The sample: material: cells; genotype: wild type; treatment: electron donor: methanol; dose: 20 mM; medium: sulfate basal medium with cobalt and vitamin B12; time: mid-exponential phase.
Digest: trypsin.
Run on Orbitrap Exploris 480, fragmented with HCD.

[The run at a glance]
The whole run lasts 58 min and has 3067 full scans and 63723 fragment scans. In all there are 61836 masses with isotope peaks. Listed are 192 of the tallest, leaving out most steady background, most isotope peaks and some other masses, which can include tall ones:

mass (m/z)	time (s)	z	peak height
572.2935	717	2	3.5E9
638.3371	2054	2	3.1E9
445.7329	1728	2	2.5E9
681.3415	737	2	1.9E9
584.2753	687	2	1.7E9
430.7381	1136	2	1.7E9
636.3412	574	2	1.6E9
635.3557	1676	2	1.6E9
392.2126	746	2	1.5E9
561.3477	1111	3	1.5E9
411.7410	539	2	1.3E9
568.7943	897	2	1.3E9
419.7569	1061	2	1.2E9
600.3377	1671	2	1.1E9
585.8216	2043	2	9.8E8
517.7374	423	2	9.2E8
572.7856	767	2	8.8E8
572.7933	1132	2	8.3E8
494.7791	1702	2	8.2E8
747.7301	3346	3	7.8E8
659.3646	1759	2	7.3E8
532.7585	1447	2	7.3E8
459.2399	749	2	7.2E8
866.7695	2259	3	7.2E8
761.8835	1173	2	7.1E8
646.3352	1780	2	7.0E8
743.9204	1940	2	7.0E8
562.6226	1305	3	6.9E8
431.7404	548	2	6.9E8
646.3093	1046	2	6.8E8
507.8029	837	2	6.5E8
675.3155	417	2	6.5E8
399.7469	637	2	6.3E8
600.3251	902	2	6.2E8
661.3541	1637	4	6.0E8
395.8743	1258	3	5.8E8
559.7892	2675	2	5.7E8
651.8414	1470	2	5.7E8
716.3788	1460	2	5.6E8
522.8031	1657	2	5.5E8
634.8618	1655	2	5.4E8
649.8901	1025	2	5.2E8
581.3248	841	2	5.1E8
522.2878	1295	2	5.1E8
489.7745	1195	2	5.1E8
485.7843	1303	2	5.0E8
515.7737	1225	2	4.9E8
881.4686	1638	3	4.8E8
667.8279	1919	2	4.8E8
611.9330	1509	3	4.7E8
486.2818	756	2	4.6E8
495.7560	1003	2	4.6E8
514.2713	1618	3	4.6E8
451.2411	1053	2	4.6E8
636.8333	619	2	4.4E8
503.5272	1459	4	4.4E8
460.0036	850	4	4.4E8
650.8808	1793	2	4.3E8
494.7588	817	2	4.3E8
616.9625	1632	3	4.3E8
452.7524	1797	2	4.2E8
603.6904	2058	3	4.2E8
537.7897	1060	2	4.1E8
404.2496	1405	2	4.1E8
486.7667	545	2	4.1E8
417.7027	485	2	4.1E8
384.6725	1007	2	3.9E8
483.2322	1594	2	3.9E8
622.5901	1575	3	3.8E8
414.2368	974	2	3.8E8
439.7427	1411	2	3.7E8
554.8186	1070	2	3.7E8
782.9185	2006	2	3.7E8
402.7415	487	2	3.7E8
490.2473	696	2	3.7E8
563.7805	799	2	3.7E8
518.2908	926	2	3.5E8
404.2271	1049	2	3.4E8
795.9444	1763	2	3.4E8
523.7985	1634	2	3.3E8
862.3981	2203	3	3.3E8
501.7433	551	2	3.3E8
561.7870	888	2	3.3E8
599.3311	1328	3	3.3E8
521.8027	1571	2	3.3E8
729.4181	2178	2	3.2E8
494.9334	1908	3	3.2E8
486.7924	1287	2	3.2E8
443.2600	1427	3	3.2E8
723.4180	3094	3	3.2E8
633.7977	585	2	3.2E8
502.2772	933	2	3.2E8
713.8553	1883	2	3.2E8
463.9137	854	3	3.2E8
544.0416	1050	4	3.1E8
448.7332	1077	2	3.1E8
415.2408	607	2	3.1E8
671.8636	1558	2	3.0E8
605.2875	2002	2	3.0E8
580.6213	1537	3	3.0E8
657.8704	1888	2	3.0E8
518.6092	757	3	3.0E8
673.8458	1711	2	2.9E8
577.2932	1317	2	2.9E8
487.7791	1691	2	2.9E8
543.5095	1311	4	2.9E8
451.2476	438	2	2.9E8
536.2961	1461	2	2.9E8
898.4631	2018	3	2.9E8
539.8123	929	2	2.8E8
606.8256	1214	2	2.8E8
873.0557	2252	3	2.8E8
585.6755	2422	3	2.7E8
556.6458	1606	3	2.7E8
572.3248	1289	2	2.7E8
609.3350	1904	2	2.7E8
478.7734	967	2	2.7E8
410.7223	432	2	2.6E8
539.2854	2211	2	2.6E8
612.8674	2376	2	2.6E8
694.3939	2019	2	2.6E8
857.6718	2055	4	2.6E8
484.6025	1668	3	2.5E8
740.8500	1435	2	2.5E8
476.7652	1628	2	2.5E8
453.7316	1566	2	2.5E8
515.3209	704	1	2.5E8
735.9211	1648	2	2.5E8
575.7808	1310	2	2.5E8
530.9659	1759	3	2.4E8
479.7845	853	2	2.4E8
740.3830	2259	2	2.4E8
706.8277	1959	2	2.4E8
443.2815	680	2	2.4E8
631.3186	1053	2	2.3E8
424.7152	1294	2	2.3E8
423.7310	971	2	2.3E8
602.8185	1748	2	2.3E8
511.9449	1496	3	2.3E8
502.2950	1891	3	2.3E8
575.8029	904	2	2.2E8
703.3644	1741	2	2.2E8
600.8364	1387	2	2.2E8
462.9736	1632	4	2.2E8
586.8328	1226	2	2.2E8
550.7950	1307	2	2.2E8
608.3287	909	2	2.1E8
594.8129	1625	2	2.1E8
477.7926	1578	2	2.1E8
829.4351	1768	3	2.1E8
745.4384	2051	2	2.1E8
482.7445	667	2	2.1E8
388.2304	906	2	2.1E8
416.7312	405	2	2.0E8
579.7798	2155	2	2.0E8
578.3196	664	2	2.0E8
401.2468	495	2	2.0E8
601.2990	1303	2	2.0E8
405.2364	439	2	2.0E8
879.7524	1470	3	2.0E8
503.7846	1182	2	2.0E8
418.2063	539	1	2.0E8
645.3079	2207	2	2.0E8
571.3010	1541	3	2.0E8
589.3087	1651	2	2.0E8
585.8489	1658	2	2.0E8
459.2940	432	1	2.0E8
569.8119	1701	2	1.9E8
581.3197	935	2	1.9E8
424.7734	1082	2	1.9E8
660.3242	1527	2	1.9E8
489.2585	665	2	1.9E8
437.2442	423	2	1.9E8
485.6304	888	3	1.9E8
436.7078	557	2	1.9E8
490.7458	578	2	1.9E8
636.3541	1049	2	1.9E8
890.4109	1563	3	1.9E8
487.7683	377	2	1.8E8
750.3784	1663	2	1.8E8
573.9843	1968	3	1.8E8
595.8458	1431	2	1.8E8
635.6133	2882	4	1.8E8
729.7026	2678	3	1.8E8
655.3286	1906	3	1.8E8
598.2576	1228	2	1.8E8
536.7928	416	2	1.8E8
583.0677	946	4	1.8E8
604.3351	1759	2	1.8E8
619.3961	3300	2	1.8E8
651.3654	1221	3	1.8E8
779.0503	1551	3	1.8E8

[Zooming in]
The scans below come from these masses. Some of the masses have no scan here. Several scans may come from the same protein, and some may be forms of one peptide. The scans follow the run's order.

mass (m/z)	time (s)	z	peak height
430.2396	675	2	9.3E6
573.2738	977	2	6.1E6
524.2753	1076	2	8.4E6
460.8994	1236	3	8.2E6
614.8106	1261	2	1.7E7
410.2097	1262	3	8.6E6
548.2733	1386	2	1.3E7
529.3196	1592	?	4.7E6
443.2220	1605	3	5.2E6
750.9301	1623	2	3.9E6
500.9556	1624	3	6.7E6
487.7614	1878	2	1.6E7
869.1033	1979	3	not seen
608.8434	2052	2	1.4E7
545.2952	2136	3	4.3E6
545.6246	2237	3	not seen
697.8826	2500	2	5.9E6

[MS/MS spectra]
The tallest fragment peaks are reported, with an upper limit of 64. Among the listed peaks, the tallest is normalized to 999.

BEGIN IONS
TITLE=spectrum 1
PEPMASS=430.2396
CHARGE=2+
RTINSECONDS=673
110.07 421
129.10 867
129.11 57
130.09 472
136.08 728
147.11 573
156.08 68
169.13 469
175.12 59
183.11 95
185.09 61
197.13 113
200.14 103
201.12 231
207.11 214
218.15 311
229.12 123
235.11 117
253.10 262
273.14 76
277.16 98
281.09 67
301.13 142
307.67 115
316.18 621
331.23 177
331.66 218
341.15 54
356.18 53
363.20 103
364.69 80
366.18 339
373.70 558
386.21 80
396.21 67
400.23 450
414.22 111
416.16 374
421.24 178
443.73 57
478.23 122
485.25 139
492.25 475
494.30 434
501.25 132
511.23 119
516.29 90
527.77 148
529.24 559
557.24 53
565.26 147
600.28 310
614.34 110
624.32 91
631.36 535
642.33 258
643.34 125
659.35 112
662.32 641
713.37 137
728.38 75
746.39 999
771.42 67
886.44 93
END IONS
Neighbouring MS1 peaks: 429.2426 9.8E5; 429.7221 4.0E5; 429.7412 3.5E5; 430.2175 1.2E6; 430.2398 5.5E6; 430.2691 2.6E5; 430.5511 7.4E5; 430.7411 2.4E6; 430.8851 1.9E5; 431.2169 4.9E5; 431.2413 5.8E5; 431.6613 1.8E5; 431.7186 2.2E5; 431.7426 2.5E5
Assigned peaks: 746.39 y(6); 129.10 y(1)-18; 136.08 Imm-Y; 316.18 y(5)^2; 147.11 y(1); 529.24 b(4); 373.70 y(6)^2; 631.36 y(5); 130.09 y(1)-17; 494.30 y(4); 110.07 Imm-H; 416.16 internal DHY; 366.18 b(3); 218.15 y(2); 253.10 internal DH; 642.33 b(5); 201.12 a(2); 421.24 parent-18^2; 331.23 y(3); 301.13 internal HY; 485.25 internal HYLA; 713.37 b(6); 501.25 a(4); 229.12 b(2); 511.23 b(4)-18; 307.67 y(5)-17^2; 414.22 internal HYL; 614.34 y(5)-17; 200.14 y(2)-18; 277.16 internal YL; 624.32 b(5)-18; 364.69 y(6)-18^2; 273.14 internal HY-28; 728.38 y(6)-18
First choice: IDHYLAK
Confidence: near certain

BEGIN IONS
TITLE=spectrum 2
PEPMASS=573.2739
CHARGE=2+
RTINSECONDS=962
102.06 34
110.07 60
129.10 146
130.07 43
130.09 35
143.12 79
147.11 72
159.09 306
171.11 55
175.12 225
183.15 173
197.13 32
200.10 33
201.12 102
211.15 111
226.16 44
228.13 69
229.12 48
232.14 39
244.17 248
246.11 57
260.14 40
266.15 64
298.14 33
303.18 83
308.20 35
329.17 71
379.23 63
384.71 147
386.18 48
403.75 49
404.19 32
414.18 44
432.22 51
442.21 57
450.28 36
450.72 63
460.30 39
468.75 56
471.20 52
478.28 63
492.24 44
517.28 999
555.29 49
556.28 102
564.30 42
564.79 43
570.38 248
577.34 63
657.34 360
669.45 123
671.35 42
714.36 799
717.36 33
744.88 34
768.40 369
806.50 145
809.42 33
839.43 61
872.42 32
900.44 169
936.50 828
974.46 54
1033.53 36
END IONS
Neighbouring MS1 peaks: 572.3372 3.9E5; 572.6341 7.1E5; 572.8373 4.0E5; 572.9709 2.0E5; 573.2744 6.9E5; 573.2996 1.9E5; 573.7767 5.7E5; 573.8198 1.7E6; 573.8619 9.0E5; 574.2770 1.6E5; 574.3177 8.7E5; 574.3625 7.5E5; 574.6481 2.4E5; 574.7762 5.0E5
Assigned peaks: 714.36 y(7); 657.34 y(6); 159.09 Imm-W; 175.12 y(1); 900.44 y(8); 303.18 y(3); 329.17 y(6)^2; 450.72 y(8)^2; 246.11 b(3); 442.21 y(8)-17^2; 471.20 b(5)-18; 432.22 y(4); 492.24 y(9)-18^2; 414.18 b(4)-18; 232.14 y(2); 102.06 Imm-E
First choice: SGTWGPQEAGR
Confidence: near certain
Further peaks fit a co-eluting peptide: LPPAPGPAEAAR/2 at m/z 573.82, with 211.15 b(2); 308.20 b(3); 379.23 b(4); 517.28 y(5); 671.35 y(7); 768.40 y(8); 936.50 y(10)

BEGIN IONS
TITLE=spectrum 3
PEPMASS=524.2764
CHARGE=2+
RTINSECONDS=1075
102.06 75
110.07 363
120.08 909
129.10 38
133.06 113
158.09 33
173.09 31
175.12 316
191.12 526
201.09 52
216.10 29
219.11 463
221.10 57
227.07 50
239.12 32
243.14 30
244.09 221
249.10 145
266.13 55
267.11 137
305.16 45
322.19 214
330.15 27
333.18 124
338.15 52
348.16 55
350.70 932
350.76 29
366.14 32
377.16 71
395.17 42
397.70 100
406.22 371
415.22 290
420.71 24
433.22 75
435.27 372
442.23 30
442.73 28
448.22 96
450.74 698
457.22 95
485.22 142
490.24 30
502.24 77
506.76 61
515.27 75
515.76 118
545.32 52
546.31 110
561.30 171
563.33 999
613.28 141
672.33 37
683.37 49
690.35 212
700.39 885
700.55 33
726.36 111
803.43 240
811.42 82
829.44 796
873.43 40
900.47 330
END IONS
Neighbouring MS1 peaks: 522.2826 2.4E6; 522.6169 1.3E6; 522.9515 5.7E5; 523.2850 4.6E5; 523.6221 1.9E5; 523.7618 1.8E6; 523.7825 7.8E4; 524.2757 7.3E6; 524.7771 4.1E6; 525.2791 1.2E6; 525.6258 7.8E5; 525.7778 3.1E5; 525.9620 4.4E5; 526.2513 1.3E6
Assigned peaks: 563.33 y(4); 350.70 y(5)^2; 120.08 Imm-F; 700.39 y(5); 829.44 y(6); 450.74 y(7)^2; 191.12 a(2); 219.11 b(2); 435.27 y(3); 406.22 y(6)-18^2; 110.07 Imm-H; 900.47 y(7); 175.12 y(1); 415.22 y(6)^2; 322.19 y(2); 249.10 internal EH-18; 485.22 b(4); 613.28 b(5); 267.11 internal EH; 515.76 parent-17^2; 726.36 b(6); 546.31 y(4)-17; 457.22 a(4); 811.42 y(6)-18; 515.27 parent-18^2; 102.06 Imm-E; 377.16 internal EHQ-18; 266.13 internal HQ; 348.16 b(3); 338.15 internal AEH; 201.09 internal AE; 545.32 y(4)-18; 683.37 y(5)-17; 305.16 y(2)-17; 395.17 internal EHQ; 873.43 b(7); 158.09 y(1)-17; 239.12 internal EH-28; 173.09 internal AE-28; 442.23 y(7)-17^2; 330.15 b(3)-18
First choice: FAEHQIFR
Confidence: near certain

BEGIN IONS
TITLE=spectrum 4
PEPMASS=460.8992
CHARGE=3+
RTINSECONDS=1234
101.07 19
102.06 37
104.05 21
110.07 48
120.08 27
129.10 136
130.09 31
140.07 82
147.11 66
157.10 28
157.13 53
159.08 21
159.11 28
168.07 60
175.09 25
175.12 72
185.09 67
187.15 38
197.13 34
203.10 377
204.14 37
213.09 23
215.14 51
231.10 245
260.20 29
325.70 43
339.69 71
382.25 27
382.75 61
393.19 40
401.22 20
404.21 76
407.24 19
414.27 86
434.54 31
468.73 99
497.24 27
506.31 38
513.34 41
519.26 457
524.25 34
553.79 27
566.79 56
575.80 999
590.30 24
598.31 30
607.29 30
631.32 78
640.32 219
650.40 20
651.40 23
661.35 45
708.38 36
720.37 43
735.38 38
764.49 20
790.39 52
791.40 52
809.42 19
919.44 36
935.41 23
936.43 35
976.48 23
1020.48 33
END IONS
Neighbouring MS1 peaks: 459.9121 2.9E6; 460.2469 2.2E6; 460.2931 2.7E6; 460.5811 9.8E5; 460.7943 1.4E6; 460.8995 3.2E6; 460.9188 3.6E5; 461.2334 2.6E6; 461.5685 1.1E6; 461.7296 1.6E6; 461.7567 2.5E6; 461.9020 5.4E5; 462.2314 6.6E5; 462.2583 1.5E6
Assigned peaks: 575.80 y(9)^2; 519.26 y(8)^2; 203.10 a(2); 231.10 b(2); 640.32 y(10)^2; 468.73 y(7)^2; 631.32 y(10)-18^2; 404.21 y(6)^2; 175.12 y(1); 339.69 y(5)^2; 566.79 y(9)-18^2; 790.39 y(6)-17; 215.14 internal LT; 661.35 y(5)-17; 187.15 internal LT-28; 102.06 Imm-E; 919.44 y(7)-17; 197.13 internal LT-18; 1020.48 y(8)-17; 120.08 Imm-F; 590.30 y(4)-17; 213.09 b(2)-18
First choice: TELTEEAFRER
Confidence: near certain

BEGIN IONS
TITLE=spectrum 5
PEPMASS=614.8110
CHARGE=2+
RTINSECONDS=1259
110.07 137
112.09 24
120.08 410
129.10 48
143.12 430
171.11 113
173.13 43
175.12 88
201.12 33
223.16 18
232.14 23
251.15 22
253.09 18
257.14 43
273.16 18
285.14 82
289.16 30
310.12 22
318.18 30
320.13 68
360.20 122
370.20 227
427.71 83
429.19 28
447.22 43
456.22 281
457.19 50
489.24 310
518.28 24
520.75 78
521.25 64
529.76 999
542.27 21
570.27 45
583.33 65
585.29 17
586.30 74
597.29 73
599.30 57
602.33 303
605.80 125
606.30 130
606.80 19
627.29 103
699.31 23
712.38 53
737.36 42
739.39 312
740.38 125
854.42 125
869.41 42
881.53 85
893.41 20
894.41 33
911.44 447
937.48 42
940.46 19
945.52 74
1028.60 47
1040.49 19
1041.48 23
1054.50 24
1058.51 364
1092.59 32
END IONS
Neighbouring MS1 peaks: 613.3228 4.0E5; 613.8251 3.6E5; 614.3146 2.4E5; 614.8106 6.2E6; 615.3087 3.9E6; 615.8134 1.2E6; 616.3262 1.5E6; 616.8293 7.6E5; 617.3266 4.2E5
Assigned peaks: 529.76 y(9)^2; 911.44 y(8); 143.12 a(2); 120.08 Imm-F; 1058.51 y(9); 739.39 y(6); 489.24 y(4); 602.33 y(5); 456.22 y(8)^2; 370.20 y(6)^2; 110.07 Imm-H; 606.30 parent-18^2 M+1; 605.80 parent-18^2; 854.42 y(7); 740.38 b(7); 360.20 y(3); 171.11 b(2); 627.29 b(6); 175.12 y(1); 427.71 y(7)^2; 520.75 y(9)-18^2; 586.30 y(10)^2; 320.13 internal FGD; 521.25 y(9)-17^2; 457.19 internal FGDH; 447.22 y(8)-18^2; 894.41 y(8)-17; 289.16 y(2); 318.18 b(3); 112.09 Imm-R-17; 1054.50 b(10); 1041.48 y(9)-17; 310.12 internal GDH; 251.15 internal HI; 940.46 b(9); 223.16 internal HI-28; 253.09 internal DH
First choice: GIFGDHIEANR
Confidence: near certain
Further peaks fit a co-eluting peptide: HFSQVLPM(+15.99)VR/2 at m/z 615.33, with 285.14 b(2); 518.28 y(4); 599.30 b(5); 712.38 b(6); 945.52 y(8); 1092.59 y(9)

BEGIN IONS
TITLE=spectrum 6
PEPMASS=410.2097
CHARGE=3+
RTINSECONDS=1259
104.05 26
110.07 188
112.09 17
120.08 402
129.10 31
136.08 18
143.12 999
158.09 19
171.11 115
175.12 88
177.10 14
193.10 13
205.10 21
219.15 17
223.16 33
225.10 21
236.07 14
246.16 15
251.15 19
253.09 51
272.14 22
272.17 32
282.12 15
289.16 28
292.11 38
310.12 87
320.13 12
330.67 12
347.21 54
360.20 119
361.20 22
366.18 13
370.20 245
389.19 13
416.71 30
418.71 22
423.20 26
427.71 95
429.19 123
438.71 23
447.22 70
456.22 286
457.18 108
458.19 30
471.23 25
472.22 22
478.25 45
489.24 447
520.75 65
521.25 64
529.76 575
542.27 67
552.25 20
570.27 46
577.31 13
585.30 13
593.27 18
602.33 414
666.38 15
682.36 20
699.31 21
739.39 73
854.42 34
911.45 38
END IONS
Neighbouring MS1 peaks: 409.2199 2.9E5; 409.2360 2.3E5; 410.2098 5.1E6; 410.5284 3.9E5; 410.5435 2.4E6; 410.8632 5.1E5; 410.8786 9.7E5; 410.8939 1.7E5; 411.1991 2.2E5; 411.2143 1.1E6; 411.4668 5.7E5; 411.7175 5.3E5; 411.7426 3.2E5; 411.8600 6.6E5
The same neutral mass as scan 5, at another charge and at about the same time. Recurring here: that scan's y(5), y(6), y(6)^2, y(7), y(7)^2, y(8), y(8)^2 and y(9)^2.
Assigned peaks: 143.12 a(2); 529.76 y(9)^2; 489.24 y(4); 602.33 y(5); 120.08 Imm-F; 456.22 y(8)^2; 370.20 y(6)^2; 110.07 Imm-H; 360.20 y(3); 171.11 b(2); 427.71 y(7)^2; 175.12 y(1); 310.12 internal GDH; 739.39 y(6); 447.22 y(8)-18^2; 520.75 y(9)-18^2; 521.25 y(9)-17^2; 253.09 internal DH; 911.45 y(8); 854.42 y(7); 223.16 internal HI-28; 289.16 y(2); 423.20 internal GDHI; 471.23 y(4)-18; 472.22 b(5)-18; 418.71 y(7)-18^2; 272.14 y(2)-17; 205.10 internal FG; 225.10 internal DH-28; 158.09 y(1)-17; 251.15 internal HI; 112.09 Imm-R-17; 177.10 internal FG-28; 585.30 y(5)-17; 366.18 internal DHI; 320.13 internal FGD
First choice: GIFGDHIEANR
Confidence: near certain

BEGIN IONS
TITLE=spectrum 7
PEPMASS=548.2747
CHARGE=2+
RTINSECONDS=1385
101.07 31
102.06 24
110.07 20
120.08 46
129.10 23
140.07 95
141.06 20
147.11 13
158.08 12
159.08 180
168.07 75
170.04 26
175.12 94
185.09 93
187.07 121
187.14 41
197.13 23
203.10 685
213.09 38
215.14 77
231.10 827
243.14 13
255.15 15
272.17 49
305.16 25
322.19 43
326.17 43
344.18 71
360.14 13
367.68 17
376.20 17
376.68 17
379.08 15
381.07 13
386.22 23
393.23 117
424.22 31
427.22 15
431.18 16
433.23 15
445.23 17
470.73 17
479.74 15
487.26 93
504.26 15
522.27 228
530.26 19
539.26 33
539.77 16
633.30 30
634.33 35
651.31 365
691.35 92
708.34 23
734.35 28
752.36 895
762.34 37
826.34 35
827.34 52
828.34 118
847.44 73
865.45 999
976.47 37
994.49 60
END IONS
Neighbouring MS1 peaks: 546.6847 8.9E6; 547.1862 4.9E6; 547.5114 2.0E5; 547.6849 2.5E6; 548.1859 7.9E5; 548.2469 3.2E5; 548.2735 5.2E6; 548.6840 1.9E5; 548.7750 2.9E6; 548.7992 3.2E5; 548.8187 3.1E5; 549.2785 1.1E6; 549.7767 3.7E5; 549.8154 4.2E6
Relative to scan 4, this peptide measures about 285.14 Da lighter. Recurring here: that scan's b(2) and y(1). Moved by the same mass, divided by the ion's charge: that scan's y(8)^2 to 376.68 (y(6)^2 here), y(9)^2 to 433.23 (y(7)^2 here).
Assigned peaks: 865.45 y(7); 752.36 y(6); 231.10 b(2); 203.10 a(2); 651.31 y(5); 522.27 y(4); 393.23 y(3); 175.12 y(1); 215.14 internal LT; 847.44 y(7)-18; 344.18 b(3); 994.49 y(8); 120.08 Imm-F; 322.19 y(2); 326.17 b(3)-18; 187.14 internal LT-28; 213.09 b(2)-18; 976.47 y(8)-18; 539.26 parent-18^2; 424.22 y(7)-18^2; 633.30 y(5)-18; 734.35 y(6)-18; 305.16 y(2)-17; 102.06 Imm-E; 197.13 internal LT-18; 376.20 y(3)-17; 367.68 y(6)-18^2; 376.68 y(6)^2; 445.23 b(4); 431.18 internal TEEA; 504.26 y(4)-18; 427.22 b(4)-18; 433.23 y(7)^2; 243.14 internal EL; 360.14 internal TEE
First choice: TELTEEAFR
Confidence: near certain

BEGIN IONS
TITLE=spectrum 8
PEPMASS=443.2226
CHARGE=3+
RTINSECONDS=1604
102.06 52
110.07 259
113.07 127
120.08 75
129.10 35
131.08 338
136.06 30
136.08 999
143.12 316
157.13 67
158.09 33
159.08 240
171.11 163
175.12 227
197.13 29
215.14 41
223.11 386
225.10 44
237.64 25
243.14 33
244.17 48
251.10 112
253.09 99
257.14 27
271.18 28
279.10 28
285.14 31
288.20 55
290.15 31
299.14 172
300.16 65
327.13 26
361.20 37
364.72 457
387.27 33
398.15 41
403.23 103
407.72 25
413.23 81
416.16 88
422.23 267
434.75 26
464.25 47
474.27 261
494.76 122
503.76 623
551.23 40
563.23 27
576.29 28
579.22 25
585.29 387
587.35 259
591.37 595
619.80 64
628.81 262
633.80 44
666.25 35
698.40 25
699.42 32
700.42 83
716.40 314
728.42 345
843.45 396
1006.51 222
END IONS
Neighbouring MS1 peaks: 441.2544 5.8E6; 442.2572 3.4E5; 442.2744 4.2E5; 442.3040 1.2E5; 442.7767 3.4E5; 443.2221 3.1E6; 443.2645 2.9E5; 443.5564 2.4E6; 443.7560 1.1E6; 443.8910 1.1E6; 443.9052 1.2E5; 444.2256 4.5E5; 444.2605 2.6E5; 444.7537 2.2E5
Assigned peaks: 136.08 Imm-Y; 503.76 y(8)^2; 591.37 y(5); 364.72 y(6)^2; 843.45 y(7); 585.29 y(9)^2; 223.11 internal SY-28; 728.42 y(6); 131.08 a(2); 422.23 y(7)^2; 628.81 y(10)^2; 110.07 Imm-H; 159.08 b(2); 175.12 y(1); 1006.51 y(8); 299.14 internal YY-28; 494.76 y(8)-18^2; 251.10 internal SY; 253.09 internal DH; 416.16 internal YDH; 413.23 y(7)-18^2; 120.08 Imm-F; 619.80 y(10)-18^2; 288.20 y(2); 225.10 internal DH-28; 158.09 y(1)-17; 387.27 y(3); 285.14 internal HF; 576.29 y(9)-18^2; 271.18 y(2)-17; 279.10 internal YD; 563.23 internal YDHF; 257.14 internal HF-28; 327.13 internal YY; 579.22 internal YYDH
First choice: ASYYDHFGVLR
Confidence: near certain

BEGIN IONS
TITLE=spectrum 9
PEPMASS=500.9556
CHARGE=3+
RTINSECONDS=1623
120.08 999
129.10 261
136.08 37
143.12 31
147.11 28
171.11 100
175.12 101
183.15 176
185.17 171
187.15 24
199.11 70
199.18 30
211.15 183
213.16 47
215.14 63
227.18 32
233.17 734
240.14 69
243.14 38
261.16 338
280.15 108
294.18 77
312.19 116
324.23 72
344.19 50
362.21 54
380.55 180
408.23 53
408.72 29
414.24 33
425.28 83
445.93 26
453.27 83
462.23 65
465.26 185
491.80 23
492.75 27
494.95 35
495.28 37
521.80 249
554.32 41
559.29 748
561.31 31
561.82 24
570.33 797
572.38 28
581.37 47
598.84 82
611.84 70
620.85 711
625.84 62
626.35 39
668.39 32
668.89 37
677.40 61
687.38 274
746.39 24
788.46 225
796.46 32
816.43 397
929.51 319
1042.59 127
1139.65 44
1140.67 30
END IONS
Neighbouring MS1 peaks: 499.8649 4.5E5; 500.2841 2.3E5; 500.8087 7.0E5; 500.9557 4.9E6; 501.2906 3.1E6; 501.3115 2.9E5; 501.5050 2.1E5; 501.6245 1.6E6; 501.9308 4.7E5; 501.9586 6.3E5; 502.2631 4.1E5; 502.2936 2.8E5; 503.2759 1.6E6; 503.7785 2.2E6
Assigned peaks: 120.08 Imm-F; 570.33 y(10)^2; 559.29 y(5); 233.17 a(2); 620.85 y(11)^2; 816.43 y(7); 261.16 b(2); 929.51 y(8); 687.38 y(6); 521.80 y(9)^2; 465.26 y(8)^2; 211.15 internal PL; 380.55 y(10)^3; 183.15 internal PL-28; 1042.59 y(9); 312.19 internal LTP; 280.15 y(5)^2; 175.12 y(1); 171.11 internal TP-28; 453.27 internal PLLE; 425.28 internal LTPL; 294.18 internal LTP-18; 324.23 internal PLL; 611.84 y(11)-18^2; 199.11 internal TP; 462.23 y(4); 215.14 internal LT; 677.40 y(12)^2; 362.21 b(3); 344.19 y(6)^2; 581.37 internal PLLEK; 1139.65 y(10); 243.14 internal LE; 495.28 parent-17^3; 668.89 y(12)-18^2 M+1; 494.95 parent-18^3; 414.24 y(11)^3; 668.39 y(12)-18^2; 796.46 b(7)-18; 227.18 internal LL; 199.18 internal LL-28; 408.72 y(7)^2; 187.15 internal LT-28
First choice: FLTPLLEKPSAER
Confidence: near certain

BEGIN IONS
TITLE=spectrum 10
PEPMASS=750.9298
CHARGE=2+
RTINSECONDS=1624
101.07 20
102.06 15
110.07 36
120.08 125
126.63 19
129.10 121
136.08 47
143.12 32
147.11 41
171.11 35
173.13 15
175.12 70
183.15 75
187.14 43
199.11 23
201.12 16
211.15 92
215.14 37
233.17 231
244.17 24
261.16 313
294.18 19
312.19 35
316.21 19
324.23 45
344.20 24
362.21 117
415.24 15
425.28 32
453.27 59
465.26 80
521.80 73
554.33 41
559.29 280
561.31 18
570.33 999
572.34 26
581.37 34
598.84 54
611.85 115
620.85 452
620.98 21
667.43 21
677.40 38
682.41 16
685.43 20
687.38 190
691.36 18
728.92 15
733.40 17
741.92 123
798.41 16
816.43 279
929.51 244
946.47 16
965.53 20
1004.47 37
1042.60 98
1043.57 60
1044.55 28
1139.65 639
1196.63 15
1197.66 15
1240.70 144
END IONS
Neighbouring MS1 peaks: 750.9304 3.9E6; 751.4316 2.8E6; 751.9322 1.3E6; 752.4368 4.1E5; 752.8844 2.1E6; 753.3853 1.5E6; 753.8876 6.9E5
The same neutral mass as scan 9, at another charge and at about the same time. Recurring here: scan 9's y(8), y(8)^2, y(9), y(9)^2, y(10), y(10)^2, y(11)^2 and y(12)^2.
Assigned peaks: 570.33 y(10)^2; 1139.65 y(10); 620.85 y(11)^2; 261.16 b(2); 559.29 y(5); 816.43 y(7); 929.51 y(8); 233.17 a(2); 687.38 y(6); 1240.70 y(11); 120.08 Imm-F; 741.92 parent-18^2; 362.21 b(3); 611.85 y(11)-18^2; 1042.60 y(9); 211.15 internal PL; 465.26 y(8)^2; 183.15 internal PL-28; 521.80 y(9)^2; 175.12 y(1); 453.27 internal PLLE; 324.23 internal PLL; 187.14 internal LT-28; 554.33 b(5)-18; 677.40 y(12)^2; 215.14 internal LT; 312.19 internal LTP; 171.11 internal TP-28; 581.37 internal PLLEK; 425.28 internal LTPL; 572.34 b(5); 344.20 y(6)^2; 199.11 internal TP; 667.43 b(6)-18; 685.43 b(6); 294.18 internal LTP-18; 798.41 y(7)-18; 102.06 Imm-E
First choice: FLTPLLEKPSAER
Confidence: near certain

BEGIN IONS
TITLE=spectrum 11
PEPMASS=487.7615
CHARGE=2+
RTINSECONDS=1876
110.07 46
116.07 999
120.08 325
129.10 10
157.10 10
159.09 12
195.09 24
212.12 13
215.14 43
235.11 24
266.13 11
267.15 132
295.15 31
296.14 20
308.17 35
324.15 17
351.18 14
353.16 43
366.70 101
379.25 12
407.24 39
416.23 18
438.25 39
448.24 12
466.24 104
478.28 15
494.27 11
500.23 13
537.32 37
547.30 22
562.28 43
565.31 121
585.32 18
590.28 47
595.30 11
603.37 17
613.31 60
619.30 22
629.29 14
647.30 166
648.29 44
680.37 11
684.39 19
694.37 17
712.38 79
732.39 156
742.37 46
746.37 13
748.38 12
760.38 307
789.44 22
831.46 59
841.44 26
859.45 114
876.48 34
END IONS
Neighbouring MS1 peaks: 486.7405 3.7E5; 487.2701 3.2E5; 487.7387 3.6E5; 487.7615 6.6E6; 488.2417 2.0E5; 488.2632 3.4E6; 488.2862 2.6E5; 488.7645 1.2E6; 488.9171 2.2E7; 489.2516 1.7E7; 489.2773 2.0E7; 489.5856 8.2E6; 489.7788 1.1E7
Assigned peaks: 116.07 y(1); 120.08 Imm-F; 760.38 b(7); 647.30 b(6); 732.39 a(7); 267.15 a(2); 859.45 b(8); 831.46 a(8); 590.28 b(5); 742.37 b(7)-18; 110.07 Imm-H; 353.16 internal SAHG; 562.28 a(5); 215.14 y(2); 407.24 internal HGLV; 308.17 internal HGL; 295.15 b(2); 841.44 b(8)-18; 235.11 internal FS; 195.09 internal HG; 619.30 a(6); 296.14 internal SAH; 324.15 b(6)^2; 629.29 b(6)-18; 680.37 y(7); 266.13 internal AHG
First choice: FFSAHGLVP
Confidence: near certain

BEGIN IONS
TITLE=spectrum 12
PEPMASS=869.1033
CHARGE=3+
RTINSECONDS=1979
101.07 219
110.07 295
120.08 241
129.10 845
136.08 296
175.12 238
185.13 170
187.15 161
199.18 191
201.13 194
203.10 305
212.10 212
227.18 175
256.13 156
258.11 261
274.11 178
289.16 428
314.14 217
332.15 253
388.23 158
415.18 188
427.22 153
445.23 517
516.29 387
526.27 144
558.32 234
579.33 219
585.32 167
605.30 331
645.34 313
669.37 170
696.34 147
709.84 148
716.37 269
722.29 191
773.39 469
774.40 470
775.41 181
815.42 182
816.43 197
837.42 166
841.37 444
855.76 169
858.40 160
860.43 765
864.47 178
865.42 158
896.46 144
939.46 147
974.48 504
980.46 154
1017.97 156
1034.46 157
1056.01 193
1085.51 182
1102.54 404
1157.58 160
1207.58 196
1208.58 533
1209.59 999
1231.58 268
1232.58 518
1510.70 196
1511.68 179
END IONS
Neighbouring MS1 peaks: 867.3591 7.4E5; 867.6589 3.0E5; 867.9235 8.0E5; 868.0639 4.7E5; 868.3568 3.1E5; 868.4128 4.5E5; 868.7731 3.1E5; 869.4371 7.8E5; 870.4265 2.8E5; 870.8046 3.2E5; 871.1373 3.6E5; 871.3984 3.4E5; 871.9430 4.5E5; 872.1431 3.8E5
Assigned peaks: 860.43 y(8); 1232.58 y(11) M+1; 445.23 b(4); 974.48 y(9); 774.40 y(7) M+1; 773.39 y(7); 289.16 y(2); 1102.54 y(10); 516.29 y(4); 645.34 y(5); 203.10 b(2); 716.37 y(6); 1231.58 y(11); 258.11 internal GAE; 332.15 b(3); 175.12 y(1); 558.32 b(5); 101.07 Imm-Q; 314.14 b(3)-18; 816.43 b(7) M+1; 1085.51 y(10)-17; 815.42 b(7); 388.23 y(3); 427.22 b(4)-18
First choice: TTELIQEITASSVEQNSGAEQVNR picked at isotope +1
Confidence: near certain

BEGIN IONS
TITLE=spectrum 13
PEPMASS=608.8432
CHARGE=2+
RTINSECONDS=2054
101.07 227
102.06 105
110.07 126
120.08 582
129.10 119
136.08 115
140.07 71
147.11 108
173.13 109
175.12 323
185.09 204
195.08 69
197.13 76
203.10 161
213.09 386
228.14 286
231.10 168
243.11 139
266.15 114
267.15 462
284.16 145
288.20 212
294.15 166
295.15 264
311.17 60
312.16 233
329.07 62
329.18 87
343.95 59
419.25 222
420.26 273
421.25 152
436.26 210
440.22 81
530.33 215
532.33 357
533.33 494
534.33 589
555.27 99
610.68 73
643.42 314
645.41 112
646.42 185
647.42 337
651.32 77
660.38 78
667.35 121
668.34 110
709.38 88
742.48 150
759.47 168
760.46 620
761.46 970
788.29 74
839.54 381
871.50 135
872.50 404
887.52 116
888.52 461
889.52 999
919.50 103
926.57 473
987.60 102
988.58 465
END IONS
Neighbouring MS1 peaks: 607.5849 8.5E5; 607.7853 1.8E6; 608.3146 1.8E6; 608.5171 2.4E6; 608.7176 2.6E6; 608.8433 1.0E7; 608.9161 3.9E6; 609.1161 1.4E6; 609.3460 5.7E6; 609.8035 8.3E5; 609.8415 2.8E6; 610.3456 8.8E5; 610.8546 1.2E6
Assigned peaks: 213.09 b(2)-18; 532.33 y(4); 175.12 y(1); 312.16 b(3)-18; 101.07 Imm-Q; 419.25 y(3); 288.20 y(2); 231.10 b(2); 759.47 y(6); 203.10 a(2); 667.35 b(6)-18; 887.52 y(7); 645.41 y(5); 668.34 b(6)-17; 102.06 a(1); 440.22 b(4)-18
First choice: ETVQNILMLR
Confidence: near certain

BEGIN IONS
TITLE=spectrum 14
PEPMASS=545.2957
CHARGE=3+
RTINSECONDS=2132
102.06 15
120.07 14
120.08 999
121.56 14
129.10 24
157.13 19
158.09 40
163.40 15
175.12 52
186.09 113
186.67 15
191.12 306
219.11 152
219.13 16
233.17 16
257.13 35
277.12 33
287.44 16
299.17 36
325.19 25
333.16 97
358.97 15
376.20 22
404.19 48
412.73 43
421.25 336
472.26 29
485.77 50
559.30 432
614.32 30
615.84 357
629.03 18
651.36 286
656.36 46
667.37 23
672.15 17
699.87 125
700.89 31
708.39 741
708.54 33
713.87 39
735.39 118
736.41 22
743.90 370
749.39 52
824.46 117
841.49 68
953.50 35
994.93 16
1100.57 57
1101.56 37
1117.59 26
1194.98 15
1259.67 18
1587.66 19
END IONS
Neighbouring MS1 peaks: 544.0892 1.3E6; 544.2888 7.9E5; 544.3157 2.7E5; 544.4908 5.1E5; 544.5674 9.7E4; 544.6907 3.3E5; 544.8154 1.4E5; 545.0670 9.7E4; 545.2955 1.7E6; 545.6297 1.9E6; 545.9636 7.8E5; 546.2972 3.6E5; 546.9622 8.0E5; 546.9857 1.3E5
Assigned peaks: 120.08 Imm-F; 708.39 y(11)^2; 559.30 y(8)^2; 743.90 y(12)^2; 615.84 y(9)^2; 421.25 y(6)^2; 191.12 a(2); 651.36 y(10)^2; 219.11 b(2); 699.87 y(11)-17^2; 735.39 y(12)-17^2; 824.46 y(6)-17; 186.09 internal AN; 333.16 b(3); 841.49 y(6); 1100.57 y(8)-17; 175.12 y(1); 485.77 y(7)^2; 404.19 b(4); 412.73 y(6)-17^2; 158.09 y(1)-17; 299.17 internal NAI; 257.13 internal ANA; 953.50 y(7)-17; 277.12 internal FE; 614.32 y(4)-17; 1117.59 y(8); 667.37 internal PLWNR; 102.06 Imm-E
First choice: FANAIFEPLWNRR
Confidence: near certain

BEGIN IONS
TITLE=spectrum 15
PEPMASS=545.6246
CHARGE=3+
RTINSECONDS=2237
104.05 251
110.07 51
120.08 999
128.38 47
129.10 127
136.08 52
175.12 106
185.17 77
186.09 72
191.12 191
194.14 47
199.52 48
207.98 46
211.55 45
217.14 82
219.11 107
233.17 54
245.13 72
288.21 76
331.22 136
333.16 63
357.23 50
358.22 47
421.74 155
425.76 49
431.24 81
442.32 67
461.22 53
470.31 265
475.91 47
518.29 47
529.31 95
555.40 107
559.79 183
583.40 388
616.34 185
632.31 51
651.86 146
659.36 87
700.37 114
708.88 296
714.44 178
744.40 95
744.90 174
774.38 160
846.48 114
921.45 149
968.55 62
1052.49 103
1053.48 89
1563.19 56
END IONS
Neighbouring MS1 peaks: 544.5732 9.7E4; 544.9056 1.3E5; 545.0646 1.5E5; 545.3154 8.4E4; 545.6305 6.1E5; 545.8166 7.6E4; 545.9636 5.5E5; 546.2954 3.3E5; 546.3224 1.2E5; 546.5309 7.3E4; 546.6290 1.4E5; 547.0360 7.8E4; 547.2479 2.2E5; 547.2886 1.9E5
Against scan 14, this peptide measures about 0.99 Da heavier. The peaks in common include that scan's b(2), b(3) and y(1). Moved by the same mass, divided by the ion's charge: scan 14's y(6)^2 to 421.74, y(8)^2 to 559.79, y(9)^2 to 616.34, y(10)^2 to 651.86, y(11)^2 to 708.88.
Assigned peaks: 120.08 Imm-F; 708.88 y(11)^2; 191.12 a(2); 616.34 y(9)^2; 559.79 y(8)^2; 421.74 y(6)^2; 651.86 y(10)^2; 331.22 y(2); 700.37 y(11)-17^2; 219.11 b(2); 175.12 y(1); 744.40 y(12)^2; 186.09 internal AN; 333.16 b(3)
First choice: FANAIFEPLWN(+0.98)RR
Confidence: near certain

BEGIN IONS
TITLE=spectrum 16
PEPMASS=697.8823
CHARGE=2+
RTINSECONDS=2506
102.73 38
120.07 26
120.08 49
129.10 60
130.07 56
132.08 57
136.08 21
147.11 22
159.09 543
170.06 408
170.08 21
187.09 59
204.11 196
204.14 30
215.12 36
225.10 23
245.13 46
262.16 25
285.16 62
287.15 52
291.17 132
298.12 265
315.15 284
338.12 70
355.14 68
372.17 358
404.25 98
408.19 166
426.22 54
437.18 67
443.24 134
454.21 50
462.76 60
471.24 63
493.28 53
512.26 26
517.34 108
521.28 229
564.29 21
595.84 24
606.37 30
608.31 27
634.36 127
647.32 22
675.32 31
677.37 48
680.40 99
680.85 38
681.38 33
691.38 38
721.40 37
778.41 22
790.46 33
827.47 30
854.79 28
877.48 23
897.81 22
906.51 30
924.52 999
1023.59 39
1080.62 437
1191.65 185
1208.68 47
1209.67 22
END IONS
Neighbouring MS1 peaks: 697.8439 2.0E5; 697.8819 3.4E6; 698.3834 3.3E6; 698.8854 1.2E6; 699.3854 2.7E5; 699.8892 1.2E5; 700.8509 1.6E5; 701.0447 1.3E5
Assigned peaks: 924.52 y(8); 159.09 Imm-W; 1080.62 y(10); 372.17 b(3); 315.15 b(2); 298.12 b(2)-17; 521.28 internal PFYL; 1191.65 y(11)-17; 408.19 internal PFY; 443.24 a(4); 291.17 y(3); 634.36 internal PFYLI; 517.34 y(5); 680.40 y(6); 404.25 y(4); 355.14 b(3)-17; 471.24 b(4); 285.16 internal QGV; 462.76 y(8)^2; 129.10 y(1)-18; 287.15 a(2); 454.21 b(4)-17; 120.08 Imm-F; 1208.68 y(11); 245.13 internal PF; 1023.59 y(9); 721.40 internal PFYLIS; 204.14 y(2); 906.51 y(8)-18; 827.47 y(7); 595.84 y(11)-18^2; 147.11 y(1); 136.08 Imm-Y
First choice: WQGVPFYLISGK
Confidence: near certain

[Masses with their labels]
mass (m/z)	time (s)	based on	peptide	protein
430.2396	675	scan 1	IDHYLAK	zwf
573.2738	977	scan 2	SGTWGPQEAGR	zwf
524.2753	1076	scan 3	FAEHQIFR	zwf
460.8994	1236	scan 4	TELTEEAFRER	zwf
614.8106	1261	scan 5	GIFGDHIEANR	zwf
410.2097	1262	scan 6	GIFGDHIEANR	zwf
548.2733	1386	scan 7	TELTEEAFR	zwf
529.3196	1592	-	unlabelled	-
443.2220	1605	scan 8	ASYYDHFGVLR	zwf
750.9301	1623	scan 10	FLTPLLEKPSAER	zwf
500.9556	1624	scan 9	FLTPLLEKPSAER	zwf
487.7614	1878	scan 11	FFSAHGLVP	zwf
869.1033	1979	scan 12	TTELIQEITASSVEQNSGAEQVNR picked at isotope +1	Methyl-accepting chemotaxis protein (A0A4P6HKB3)
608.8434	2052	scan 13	ETVQNILMLR	zwf
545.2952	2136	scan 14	FANAIFEPLWNRR	zwf
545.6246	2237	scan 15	FANAIFEPLWN(+0.98)RR	zwf
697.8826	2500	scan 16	WQGVPFYLISGK	zwf

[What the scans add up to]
- Scans 1, 2, 3, 4, 5, 6, 7, 8, 9, 10, 11, 13, 14, 15 and 16: 12 peptides of Glucose-6-phosphate 1-dehydrogenase (zwf, A0A4P6HU13, Solidesulfovibrio carbinolicus). These scans cover residues 76-86, 199-236, 255-265, 360-371, 394-404, 477-489 and 495-514 of its 514 residues.